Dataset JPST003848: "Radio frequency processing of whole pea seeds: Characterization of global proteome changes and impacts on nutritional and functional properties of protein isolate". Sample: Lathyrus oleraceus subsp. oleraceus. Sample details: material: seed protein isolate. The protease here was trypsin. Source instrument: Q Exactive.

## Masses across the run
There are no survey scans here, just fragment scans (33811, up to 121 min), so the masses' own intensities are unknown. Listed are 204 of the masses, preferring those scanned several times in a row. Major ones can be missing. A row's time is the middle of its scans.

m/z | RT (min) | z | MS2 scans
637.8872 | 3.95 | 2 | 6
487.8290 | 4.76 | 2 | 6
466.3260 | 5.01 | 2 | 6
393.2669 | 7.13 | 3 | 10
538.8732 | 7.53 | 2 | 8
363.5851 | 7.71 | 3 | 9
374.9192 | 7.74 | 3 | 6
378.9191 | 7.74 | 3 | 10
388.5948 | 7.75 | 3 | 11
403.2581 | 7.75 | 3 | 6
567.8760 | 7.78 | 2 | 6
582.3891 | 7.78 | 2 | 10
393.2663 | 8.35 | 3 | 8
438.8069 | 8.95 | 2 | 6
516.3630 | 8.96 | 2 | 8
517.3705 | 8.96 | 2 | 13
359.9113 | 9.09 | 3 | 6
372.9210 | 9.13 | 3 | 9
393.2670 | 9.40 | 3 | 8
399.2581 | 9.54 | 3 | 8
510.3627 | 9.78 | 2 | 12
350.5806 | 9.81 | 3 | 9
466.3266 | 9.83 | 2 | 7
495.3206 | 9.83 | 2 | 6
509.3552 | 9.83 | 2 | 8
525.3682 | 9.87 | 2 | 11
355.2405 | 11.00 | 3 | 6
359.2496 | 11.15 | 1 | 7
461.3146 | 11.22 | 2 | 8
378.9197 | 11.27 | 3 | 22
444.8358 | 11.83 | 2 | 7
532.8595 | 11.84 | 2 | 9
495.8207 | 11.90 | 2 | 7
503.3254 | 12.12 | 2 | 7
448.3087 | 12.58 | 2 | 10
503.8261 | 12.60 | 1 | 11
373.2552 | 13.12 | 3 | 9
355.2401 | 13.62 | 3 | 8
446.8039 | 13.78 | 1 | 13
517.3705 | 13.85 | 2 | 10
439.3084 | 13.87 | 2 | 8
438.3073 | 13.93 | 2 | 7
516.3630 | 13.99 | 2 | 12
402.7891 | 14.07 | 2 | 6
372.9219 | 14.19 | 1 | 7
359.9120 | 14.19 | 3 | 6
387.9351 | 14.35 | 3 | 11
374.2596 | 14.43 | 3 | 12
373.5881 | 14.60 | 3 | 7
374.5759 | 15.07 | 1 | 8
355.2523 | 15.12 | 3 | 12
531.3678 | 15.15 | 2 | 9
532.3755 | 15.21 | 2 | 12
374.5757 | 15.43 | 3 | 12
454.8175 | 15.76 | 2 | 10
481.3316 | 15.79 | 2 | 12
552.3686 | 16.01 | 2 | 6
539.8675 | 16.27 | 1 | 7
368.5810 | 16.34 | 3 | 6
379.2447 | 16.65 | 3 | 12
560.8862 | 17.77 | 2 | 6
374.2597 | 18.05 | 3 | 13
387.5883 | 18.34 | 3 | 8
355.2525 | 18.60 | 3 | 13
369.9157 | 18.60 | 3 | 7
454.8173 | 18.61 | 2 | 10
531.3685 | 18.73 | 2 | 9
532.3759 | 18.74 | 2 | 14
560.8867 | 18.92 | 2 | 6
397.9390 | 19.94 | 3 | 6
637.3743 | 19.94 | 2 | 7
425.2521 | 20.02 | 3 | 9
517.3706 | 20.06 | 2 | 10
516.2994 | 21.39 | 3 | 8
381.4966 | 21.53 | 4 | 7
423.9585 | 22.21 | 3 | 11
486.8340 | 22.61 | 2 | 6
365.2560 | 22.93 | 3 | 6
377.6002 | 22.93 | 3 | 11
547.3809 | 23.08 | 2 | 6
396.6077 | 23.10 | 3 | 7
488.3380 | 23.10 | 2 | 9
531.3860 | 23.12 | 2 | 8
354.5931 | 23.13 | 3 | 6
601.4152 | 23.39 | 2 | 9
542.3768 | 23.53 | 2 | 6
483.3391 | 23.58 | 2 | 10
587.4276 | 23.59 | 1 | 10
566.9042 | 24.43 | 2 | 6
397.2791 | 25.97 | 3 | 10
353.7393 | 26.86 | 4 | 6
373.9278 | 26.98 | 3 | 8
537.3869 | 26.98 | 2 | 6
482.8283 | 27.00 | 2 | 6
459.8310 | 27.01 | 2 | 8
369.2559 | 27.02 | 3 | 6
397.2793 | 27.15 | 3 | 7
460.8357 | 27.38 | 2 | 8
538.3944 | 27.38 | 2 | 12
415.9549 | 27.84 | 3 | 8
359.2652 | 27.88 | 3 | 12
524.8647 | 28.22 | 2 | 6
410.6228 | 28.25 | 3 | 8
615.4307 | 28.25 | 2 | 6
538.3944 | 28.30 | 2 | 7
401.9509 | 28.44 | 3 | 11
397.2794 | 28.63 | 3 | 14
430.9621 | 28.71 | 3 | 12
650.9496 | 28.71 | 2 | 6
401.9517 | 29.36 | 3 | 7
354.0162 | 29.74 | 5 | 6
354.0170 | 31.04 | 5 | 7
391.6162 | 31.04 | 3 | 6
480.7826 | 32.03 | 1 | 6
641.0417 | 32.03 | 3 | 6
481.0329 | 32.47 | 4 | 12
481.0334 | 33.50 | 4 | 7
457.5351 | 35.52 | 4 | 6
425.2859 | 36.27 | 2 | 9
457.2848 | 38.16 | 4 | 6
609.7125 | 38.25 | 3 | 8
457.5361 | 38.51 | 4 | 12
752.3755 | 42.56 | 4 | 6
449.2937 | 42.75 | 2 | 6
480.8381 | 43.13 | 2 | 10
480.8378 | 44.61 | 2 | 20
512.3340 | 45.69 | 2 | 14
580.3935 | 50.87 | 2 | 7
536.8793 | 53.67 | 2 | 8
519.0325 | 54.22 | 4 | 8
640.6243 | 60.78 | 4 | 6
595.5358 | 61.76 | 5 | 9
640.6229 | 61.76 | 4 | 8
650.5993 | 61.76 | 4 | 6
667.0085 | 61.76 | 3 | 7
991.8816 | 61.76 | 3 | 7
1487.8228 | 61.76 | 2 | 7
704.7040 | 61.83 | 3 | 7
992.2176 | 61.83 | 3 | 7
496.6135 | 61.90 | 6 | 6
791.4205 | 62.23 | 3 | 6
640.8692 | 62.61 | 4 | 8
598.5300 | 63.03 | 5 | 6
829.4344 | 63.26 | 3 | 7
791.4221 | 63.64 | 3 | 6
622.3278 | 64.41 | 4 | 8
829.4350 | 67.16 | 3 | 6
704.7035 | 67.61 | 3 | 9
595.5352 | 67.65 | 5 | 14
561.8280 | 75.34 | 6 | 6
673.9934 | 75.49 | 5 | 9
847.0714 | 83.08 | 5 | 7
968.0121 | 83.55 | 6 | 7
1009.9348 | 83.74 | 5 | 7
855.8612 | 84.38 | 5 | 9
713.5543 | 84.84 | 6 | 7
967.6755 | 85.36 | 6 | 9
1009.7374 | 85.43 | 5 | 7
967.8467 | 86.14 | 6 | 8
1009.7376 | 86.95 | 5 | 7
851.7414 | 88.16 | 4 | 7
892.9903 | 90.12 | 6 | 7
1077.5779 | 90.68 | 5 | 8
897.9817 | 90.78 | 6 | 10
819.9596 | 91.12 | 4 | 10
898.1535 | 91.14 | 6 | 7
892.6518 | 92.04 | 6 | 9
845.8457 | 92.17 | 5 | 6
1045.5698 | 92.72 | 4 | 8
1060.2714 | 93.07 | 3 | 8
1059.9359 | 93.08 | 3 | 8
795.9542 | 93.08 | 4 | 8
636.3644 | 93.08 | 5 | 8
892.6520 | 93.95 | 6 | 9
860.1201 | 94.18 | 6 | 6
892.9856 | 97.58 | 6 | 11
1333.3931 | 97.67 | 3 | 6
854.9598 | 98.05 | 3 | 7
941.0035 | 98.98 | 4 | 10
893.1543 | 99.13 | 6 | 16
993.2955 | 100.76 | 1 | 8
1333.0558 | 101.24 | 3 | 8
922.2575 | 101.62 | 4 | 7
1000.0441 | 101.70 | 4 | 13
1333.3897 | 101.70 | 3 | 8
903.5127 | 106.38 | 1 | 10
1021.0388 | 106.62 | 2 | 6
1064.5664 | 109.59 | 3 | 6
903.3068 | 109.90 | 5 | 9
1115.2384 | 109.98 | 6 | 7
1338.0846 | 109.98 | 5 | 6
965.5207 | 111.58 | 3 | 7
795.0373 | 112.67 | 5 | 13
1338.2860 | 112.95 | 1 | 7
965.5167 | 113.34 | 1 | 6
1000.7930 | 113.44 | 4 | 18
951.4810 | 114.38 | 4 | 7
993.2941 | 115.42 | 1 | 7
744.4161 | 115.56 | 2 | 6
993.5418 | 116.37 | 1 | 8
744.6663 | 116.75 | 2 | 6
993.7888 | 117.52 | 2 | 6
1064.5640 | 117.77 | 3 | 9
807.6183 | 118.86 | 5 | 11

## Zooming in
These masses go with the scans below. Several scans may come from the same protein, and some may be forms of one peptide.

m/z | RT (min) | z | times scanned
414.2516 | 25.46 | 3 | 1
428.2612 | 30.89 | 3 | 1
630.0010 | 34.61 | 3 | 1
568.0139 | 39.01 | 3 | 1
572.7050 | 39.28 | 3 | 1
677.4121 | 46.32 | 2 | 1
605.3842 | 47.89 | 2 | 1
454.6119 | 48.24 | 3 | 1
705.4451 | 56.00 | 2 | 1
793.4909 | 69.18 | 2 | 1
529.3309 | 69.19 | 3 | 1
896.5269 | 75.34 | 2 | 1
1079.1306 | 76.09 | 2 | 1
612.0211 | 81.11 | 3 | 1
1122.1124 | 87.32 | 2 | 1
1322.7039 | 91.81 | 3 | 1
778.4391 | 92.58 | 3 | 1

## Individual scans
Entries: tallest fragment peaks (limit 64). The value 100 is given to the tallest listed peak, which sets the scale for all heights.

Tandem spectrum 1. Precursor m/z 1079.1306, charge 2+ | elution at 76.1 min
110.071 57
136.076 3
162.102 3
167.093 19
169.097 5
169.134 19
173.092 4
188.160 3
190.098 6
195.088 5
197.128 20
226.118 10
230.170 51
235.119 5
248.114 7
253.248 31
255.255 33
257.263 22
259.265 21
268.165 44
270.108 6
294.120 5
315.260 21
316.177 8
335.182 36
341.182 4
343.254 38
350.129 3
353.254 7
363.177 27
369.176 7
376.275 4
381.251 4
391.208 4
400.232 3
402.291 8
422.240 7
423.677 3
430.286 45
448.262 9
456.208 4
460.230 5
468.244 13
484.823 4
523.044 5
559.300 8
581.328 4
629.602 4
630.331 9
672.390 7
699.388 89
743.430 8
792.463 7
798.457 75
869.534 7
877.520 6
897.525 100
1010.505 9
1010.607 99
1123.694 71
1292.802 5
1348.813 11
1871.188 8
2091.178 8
Call: no peptide assigned

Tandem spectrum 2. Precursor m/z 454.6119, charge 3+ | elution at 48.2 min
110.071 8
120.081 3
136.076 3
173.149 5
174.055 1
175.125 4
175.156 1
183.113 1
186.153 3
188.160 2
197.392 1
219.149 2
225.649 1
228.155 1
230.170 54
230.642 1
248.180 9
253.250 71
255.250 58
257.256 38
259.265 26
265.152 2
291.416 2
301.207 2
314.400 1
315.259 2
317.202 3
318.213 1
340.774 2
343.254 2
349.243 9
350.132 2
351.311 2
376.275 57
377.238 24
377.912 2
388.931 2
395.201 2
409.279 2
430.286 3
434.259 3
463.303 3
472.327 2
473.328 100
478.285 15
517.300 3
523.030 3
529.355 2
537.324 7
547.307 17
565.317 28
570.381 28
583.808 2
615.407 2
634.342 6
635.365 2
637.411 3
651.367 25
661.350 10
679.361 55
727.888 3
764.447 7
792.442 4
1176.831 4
Call: (tmt)-FTSNLPPK(tmt)
Conf.: confident
Assignments:
120.081: Imm-F
230.170: tag ion
349.243: a1
376.275: y1
377.238: b1
434.259: y6-NH3 2+
473.328: y2
478.285: b2
537.324: a3
547.307: b3-H2O
565.317: b3
570.381: y3
651.367: a4
661.350: b4-H2O
679.361: b4
764.447: a5
792.442: b5

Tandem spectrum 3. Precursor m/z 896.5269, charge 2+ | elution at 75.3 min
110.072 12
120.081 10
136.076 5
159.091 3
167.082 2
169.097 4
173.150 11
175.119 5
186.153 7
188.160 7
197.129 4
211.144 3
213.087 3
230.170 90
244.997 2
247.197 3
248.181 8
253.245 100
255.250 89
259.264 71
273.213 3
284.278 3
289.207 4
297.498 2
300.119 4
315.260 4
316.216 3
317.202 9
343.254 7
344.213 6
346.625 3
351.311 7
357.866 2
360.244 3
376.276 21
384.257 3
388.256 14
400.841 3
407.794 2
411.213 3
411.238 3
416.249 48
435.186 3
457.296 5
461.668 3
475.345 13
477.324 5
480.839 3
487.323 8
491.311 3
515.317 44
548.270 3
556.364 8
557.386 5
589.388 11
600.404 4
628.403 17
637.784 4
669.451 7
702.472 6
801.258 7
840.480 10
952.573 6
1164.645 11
Call: (tmt)-WVLPDSYLNVK(tmt)
Conf.: confident
Assignments:
136.076: Imm-Y
159.091: Imm-W
230.170: tag ion
300.119: internal PDS
376.276: y1
388.256: a1
416.249: b1
475.345: y2
487.323: a2
515.317: b2
589.388: y3
600.404: a3
628.403: b3
702.472: y4
840.480: b5
952.573: y6
1164.645: y8

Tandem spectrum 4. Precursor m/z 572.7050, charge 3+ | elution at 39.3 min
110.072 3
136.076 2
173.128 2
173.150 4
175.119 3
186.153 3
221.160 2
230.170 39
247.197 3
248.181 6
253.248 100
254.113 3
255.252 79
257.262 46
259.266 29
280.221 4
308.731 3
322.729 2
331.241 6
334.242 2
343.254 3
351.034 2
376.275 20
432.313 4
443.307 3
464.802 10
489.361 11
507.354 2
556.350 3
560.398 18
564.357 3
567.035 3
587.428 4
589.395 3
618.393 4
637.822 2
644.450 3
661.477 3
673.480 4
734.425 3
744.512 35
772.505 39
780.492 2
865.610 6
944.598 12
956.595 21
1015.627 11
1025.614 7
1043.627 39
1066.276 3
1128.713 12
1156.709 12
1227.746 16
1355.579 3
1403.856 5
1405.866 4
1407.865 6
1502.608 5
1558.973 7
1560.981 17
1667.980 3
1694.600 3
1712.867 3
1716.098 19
Call: (tmt)-K(tmt)GQPSSLALK(tmt)
Conf.: confident
Assignments:
230.170: tag ion
322.729: b2 2+
376.275: y1
489.361: y2
560.398: y3
567.035: prec-NH3 3+
587.428: b1
644.450: b2
673.480: y4
744.512: a3
772.505: b3
944.598: y7
956.595: b5
1015.627: a6
1025.614: b6-H2O
1043.627: b6
1128.713: a7
1156.709: b7
1227.746: b8
1716.098: prec

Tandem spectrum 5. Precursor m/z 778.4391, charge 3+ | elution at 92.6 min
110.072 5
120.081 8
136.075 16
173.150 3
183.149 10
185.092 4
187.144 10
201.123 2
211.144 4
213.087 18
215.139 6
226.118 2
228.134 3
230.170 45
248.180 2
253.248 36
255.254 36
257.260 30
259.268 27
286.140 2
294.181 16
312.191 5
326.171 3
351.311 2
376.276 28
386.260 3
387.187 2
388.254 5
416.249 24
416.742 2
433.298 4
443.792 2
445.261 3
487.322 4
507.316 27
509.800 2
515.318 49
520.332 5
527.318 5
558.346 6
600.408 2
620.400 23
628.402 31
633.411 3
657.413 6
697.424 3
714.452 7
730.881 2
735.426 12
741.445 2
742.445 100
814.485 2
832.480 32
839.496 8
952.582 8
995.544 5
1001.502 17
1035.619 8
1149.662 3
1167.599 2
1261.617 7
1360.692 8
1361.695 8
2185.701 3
Call: (tmt)-WVINPLTLGDYPDIMK(tmt)
Conf.: confident
Assignments:
136.075: Imm-Y
183.149: internal PL-CO
185.092: internal PD-CO
187.144: internal LT-CO
211.144: internal PL
213.087: internal PD
215.139: internal LT
228.134: internal IN
230.170: tag ion
286.140: internal LGD
294.181: internal PLT-H2O
312.191: internal PLT
326.171: internal PDI
376.276: y1
387.187: internal TLGD
388.254: a1
416.249: b1
416.742: y5 2+
487.322: a2
507.316: y2
515.318: b2
600.408: a3
620.400: y3
628.402: b3
714.452: a4
735.426: y4
742.445: b4
832.480: y5
839.496: b5
952.582: b6
995.544: y6
1035.619: b7-H2O
1167.599: y8

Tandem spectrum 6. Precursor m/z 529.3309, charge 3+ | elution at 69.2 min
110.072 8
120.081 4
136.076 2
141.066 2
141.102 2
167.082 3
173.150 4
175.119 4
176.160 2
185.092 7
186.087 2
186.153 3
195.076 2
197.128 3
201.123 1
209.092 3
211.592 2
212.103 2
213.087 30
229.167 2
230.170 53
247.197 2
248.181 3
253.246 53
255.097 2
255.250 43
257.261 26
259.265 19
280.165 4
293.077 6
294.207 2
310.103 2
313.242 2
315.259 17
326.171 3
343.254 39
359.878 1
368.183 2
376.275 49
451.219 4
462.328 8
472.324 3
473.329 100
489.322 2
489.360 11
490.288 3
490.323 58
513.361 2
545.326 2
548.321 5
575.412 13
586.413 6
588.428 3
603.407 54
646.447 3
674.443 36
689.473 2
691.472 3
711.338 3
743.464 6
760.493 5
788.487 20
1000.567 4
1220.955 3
Call: (tmt)-LFLANPDLPK(tmt)
Conf.: confident
Assignments:
120.081: Imm-F
185.092: internal PD-CO
186.087: internal AN
212.103: internal NP
213.087: internal PD
230.170: tag ion
315.259: a1
326.171: internal PDL
343.254: b1
376.275: y1
462.328: a2
473.329: y2
490.323: b2
575.412: a3
586.413: y3
603.407: b3
646.447: a4
674.443: b4
760.493: a5
788.487: b5
1000.567: b7

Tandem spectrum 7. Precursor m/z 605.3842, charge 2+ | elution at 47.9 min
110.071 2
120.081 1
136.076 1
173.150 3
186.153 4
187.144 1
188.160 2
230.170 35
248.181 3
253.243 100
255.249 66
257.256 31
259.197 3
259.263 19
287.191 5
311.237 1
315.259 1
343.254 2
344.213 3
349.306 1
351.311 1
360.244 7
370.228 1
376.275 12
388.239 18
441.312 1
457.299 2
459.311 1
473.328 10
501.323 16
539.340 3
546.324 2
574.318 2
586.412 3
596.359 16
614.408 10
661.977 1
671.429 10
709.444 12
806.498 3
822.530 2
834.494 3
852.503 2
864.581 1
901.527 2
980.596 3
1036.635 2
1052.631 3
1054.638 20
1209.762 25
Call: (tmt)-GTILGYK(tmt)
Conf.: confident
Assignments:
136.076: Imm-Y
230.170: tag ion
259.197: a1
287.191: b1
360.244: a2
370.228: b2-H2O
376.275: y1
388.239: b2
473.328: a3
501.323: b3
539.340: y2
586.412: a4
596.359: y3
614.408: b4
671.429: b5
709.444: y4
806.498: a6
822.530: y5
834.494: b6
1209.762: prec

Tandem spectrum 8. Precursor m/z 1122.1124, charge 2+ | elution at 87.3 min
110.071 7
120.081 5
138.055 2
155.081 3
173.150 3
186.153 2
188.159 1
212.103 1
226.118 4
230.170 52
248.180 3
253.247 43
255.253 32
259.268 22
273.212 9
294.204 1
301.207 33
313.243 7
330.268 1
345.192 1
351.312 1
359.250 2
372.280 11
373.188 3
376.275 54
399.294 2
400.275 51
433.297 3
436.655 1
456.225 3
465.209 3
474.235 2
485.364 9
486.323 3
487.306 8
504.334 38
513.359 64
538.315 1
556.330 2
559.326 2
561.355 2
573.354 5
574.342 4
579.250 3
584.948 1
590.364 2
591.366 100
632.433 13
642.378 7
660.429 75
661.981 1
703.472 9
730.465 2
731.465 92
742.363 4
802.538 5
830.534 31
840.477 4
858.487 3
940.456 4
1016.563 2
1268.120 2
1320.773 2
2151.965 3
Call: no peptide assigned

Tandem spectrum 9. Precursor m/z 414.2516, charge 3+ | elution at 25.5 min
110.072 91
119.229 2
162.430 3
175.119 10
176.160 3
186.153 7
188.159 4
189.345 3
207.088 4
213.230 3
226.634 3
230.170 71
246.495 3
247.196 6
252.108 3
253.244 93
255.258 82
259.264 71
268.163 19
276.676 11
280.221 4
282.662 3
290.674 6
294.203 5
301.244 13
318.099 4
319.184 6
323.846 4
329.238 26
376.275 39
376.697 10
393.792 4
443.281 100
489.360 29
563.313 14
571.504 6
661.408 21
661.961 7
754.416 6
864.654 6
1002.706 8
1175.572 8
Call: (tmt)-VNHGDLK(tmt)
Conf.: confident
Assignments:
110.072: Imm-H
230.170: tag ion
252.108: internal NH
290.674: b3 2+
301.244: a1
319.184: b4 2+
329.238: b1
376.275: y1
376.697: b5 2+
443.281: b2
489.360: y2
563.313: b3-NH3
661.408: y4

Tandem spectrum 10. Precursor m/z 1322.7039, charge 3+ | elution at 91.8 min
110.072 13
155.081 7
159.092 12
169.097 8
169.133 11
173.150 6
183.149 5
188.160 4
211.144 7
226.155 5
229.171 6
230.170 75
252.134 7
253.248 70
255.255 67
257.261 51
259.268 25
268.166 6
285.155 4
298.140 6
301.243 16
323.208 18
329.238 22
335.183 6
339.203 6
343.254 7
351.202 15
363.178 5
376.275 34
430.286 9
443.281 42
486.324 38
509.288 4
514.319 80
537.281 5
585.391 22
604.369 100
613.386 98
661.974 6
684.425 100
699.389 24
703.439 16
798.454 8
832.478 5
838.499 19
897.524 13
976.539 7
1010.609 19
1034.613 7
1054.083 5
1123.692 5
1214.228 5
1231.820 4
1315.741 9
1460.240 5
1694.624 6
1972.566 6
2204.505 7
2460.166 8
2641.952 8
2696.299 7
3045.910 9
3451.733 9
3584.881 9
Call: no peptide assigned

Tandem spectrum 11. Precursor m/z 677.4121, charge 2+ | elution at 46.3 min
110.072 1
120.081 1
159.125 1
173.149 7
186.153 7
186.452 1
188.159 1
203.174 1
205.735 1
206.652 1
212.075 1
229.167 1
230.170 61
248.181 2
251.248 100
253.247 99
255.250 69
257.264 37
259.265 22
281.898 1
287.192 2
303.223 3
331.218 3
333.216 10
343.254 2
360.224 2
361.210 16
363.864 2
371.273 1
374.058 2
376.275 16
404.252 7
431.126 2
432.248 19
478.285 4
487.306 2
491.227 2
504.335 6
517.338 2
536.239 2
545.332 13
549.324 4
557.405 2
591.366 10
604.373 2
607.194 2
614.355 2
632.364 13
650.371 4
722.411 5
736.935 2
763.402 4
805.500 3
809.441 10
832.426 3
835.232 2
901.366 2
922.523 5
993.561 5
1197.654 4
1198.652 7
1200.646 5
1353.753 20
Call: (tmt)-TFATLSQK(tmt)
Conf.: fairly confident
Assignments:
120.081: Imm-F
230.170: tag ion
303.223: a1
331.218: b1
376.275: y1
478.285: b2
487.306: y2-NH3
504.335: y2
549.324: b3
591.366: y3
632.364: b4-H2O
650.371: b4
805.500: y5
Likely co-fragmented peptide: (tmt)-MALSMSQK(tmt) [z=2] - b2 432.248, b3 545.332, y4 722.411, b5 763.402, y5 809.441, y6 922.523, y7 993.561

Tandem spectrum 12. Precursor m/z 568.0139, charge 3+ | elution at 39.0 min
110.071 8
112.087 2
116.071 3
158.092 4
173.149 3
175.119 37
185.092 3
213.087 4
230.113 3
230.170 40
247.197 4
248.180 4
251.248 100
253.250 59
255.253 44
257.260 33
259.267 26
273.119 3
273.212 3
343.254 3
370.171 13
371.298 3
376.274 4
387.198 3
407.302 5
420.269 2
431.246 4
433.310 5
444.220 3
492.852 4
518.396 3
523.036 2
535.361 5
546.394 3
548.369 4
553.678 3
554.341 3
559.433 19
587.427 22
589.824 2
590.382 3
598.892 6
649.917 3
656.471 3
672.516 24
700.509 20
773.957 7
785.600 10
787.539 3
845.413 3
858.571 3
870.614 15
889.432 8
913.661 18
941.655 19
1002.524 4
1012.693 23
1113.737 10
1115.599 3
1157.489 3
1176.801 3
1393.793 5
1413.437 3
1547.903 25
Call: (tmt)-K(tmt)LLGAATTTPDR
Conf.: confident
Assignments:
112.087: Imm-R-NH3
158.092: y1-NH3
175.119: y1
230.170: tag ion
273.119: y2-NH3
370.171: y3-NH3
387.198: y3
407.302: b3 2+
548.369: b7-H2O 2+
559.433: a1
587.427: b1
598.892: b8-H2O 2+
672.516: a2
700.509: b2
785.600: a3
870.614: b4
889.432: y9
913.661: a5
941.655: b5
1002.524: y10
1012.693: b6
1113.737: b7
1115.599: y11

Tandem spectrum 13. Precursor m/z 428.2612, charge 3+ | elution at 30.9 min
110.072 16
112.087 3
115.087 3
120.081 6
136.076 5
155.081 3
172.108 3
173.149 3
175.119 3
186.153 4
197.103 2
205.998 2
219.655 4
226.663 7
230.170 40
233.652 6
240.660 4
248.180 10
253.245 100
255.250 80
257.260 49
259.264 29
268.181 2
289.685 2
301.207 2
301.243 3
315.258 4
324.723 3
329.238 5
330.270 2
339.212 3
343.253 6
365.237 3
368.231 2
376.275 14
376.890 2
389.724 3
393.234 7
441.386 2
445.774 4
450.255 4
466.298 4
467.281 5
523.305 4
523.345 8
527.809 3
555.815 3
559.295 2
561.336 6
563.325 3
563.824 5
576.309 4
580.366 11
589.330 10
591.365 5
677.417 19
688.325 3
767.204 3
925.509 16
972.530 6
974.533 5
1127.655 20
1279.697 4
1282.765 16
Call: (tmt)-YGRPGFK(tmt)
Conf.: fairly confident
Assignments:
112.087: Imm-R-NH3
120.081: Imm-F
136.076: Imm-Y
230.170: tag ion
339.212: y4 2+
365.237: a1
376.275: y1
393.234: b1
445.774: y6 2+
450.255: b2
523.345: y2
580.366: y3
589.330: b3-NH3
677.417: y4
1282.765: prec

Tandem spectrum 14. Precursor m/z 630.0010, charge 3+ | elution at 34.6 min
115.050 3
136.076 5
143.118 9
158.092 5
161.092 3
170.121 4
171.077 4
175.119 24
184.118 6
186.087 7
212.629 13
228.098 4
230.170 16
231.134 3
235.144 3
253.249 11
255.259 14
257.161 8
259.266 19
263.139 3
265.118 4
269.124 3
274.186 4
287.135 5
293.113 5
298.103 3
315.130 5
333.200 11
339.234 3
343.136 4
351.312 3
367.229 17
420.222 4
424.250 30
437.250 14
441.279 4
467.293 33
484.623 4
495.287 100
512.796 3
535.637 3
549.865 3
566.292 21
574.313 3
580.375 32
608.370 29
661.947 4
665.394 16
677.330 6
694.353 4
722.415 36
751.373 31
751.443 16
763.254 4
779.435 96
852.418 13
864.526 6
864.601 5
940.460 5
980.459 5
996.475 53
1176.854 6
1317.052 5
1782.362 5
Call: (tmt)-HGAIGGGIGSTGQEYVR
Conf.: confident
Assignments:
115.050: internal GG
136.076: Imm-Y
158.092: y1-NH3
175.119: y1
184.118: b1 2+
186.087: internal GQ
212.629: b2 2+
230.170: tag ion
235.144: internal YV-CO
257.161: y2-NH3
263.139: internal YV
265.118: internal EY-CO
269.124: internal TGQ-H2O
274.186: y2
287.135: internal TGQ
293.113: internal EY
315.130: internal GQE
333.200: b5 2+
339.234: a1
367.229: b1
420.222: y3-NH3
424.250: b2
437.250: y3
467.293: a3
495.287: b3
566.292: y4
580.375: a4
608.370: b4
665.394: b5
677.330: y5-NH3
694.353: y5
722.415: b6
751.373: y6
751.443: a7
779.435: b7
852.418: y7
996.475: y9

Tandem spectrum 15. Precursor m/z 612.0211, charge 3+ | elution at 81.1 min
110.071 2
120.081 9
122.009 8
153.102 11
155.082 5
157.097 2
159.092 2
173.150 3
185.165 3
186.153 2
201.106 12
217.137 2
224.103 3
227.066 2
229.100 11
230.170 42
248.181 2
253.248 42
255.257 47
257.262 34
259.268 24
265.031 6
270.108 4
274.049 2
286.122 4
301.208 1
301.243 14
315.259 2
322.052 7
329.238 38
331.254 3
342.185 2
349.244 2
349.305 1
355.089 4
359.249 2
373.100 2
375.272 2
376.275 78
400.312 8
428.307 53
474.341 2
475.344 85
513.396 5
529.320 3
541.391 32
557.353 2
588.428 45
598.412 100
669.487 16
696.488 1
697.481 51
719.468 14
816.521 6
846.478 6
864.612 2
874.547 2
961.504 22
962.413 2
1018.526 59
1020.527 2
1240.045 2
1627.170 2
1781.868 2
Call: [+229.1629]-VVIGVC[+45.9877]DGPMLVK[+229.1629]
Conf.: fairly confident
Assignments:
155.082: internal GP
157.097: internal GV
201.106: internal PM-CO
229.100: internal PM
230.170: tag ion
265.031: internal C[+45.9877]D
270.108: internal DGP
286.122: internal GPM
301.243: a1
322.052: internal C[+45.9877]DG
329.238: b1
342.185: internal PML
359.249: y1-NH3
376.275: y1
400.312: a2
428.307: b2
475.344: y2
513.396: a3
541.391: b3
588.428: y3
598.412: b4
669.487: a5
697.481: b5
719.468: y4
816.521: y5
846.478: b6
961.504: b7
1018.526: b8

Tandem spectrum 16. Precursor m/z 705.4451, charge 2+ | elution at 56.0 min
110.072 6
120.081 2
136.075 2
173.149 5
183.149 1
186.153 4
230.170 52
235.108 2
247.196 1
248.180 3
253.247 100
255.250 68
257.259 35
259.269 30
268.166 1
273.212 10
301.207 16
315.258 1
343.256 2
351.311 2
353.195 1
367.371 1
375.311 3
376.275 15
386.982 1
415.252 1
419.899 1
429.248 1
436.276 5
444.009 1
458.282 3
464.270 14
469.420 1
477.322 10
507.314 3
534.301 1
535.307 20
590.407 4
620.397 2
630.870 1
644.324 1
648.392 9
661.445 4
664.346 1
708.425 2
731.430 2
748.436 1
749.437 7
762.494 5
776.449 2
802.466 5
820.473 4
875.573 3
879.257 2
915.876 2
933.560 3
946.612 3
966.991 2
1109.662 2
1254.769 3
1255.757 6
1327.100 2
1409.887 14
Call: (tmt)-AYAITALTK(tmt)
Conf.: confident
Assignments:
136.075: Imm-Y
230.170: tag ion
273.212: a1
301.207: b1
376.275: y1
436.276: a2
464.270: b2
477.322: y2
507.314: a3
535.307: b3
590.407: y3
620.397: a4
648.392: b4
661.445: y4
731.430: b5-H2O
749.437: b5
762.494: y5
802.466: b6-H2O
820.473: b6
875.573: y6
933.560: b7
946.612: y7

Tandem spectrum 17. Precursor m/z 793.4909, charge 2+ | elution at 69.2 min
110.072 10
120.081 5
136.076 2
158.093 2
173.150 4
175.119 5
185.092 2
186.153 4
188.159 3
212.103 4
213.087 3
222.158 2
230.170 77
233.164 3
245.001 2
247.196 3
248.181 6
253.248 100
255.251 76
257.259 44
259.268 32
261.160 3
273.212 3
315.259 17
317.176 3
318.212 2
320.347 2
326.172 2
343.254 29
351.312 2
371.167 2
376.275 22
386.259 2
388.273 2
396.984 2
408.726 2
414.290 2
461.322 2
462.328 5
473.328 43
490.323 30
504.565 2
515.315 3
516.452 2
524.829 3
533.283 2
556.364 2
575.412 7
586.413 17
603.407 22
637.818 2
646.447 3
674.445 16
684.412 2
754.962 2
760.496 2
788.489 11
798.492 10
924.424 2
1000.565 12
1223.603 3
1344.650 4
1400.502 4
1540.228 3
Same neutral mass as scan 6, in a different charge state and at about the same time. Recurring here: scan 6's b2, b3, b4, b5, b7, y1, y2 and y3.
Call: (tmt)-LFLANPDLPK(tmt)
Conf.: confident
Assignments:
120.081: Imm-F
230.170: tag ion
315.259: a1
326.172: internal PDL
343.254: b1
376.275: y1
462.328: a2
473.328: y2
490.323: b2
575.412: a3
586.413: y3
603.407: b3
646.447: a4
674.445: b4
684.412: y4-NH3
760.496: a5
788.489: b5
798.492: y5
1000.565: b7

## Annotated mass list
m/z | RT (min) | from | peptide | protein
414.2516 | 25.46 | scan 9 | (tmt)-VNHGDLK(tmt) | Dehydrin (A0A9D4YMF5)
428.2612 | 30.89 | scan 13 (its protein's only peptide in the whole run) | (tmt)-YGRPGFK(tmt) | Spermatogenesis-associated protein 20-like TRX domain-containing protein (A0A9D4XUR5) (rests on one peptide)
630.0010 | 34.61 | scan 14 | (tmt)-HGAIGGGIGSTGQEYVR | Dehydrin (A0A9D4YMF5)
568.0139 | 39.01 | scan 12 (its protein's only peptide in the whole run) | (tmt)-K(tmt)LLGAATTTPDR | Non-specific lipid-transfer protein 2 (A0A158V755) (rests on one peptide)
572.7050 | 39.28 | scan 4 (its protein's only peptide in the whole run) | (tmt)-K(tmt)GQPSSLALK(tmt) | Protein FATTY ACID EXPORT 3, chloroplastic (A0A9D4XY60) (rests on one peptide)
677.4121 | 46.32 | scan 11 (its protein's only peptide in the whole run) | (tmt)-TFATLSQK(tmt) | Cytochrome P450 (Q6YA92) (rests on one peptide)
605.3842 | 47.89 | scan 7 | (tmt)-GTILGYK(tmt) | 60S ribosomal protein L35a-1 (A0A9D5AX33)
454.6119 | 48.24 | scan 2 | (tmt)-FTSNLPPK(tmt) | 60S ribosomal protein L35a-1 (A0A9D5AX33)
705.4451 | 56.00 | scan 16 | (tmt)-AYAITALTK(tmt) | AP-4 complex subunit epsilon (A0A9D5ANV1)
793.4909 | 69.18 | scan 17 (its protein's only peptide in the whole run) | (tmt)-LFLANPDLPK(tmt) | 12-oxophytodienoate reductase 1 (A0A9D4VYV4) (rests on one peptide)
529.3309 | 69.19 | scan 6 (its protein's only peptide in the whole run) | (tmt)-LFLANPDLPK(tmt) | 12-oxophytodienoate reductase 1 (A0A9D4VYV4) (rests on one peptide)
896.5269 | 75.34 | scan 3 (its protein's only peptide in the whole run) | (tmt)-WVLPDSYLNVK(tmt) | MORF/ORRM1/DAG-like MORF domain-containing protein (A0A9D4X185) (rests on one peptide)
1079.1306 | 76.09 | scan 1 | not assigned | -
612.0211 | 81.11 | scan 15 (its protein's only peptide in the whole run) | [+229.1629]-VVIGVC[+45.9877]DGPMLVK[+229.1629] | Cytidyltransferase-like domain-containing protein (A0A9D4YHA1) (rests on one peptide)
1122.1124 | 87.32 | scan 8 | not assigned | -
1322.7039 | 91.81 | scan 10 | not assigned | -
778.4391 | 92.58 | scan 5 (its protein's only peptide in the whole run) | (tmt)-WVINPLTLGDYPDIMK(tmt) | Beta-glucosidase (A0A9D5B4T7) (rests on one peptide)

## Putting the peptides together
- Scans 2 and 7: 2 peptides of 60S ribosomal protein L35a-1 (KIW84_031135, A0A9D5AX33). These scans cover residues 60-66 and 134-141 of its 156 residues.
- Scans 9 and 14: 2 peptides of Dehydrin (KIW84_011009, A0A9D4YMF5). These scans cover residues 209-232 of its 324 residues.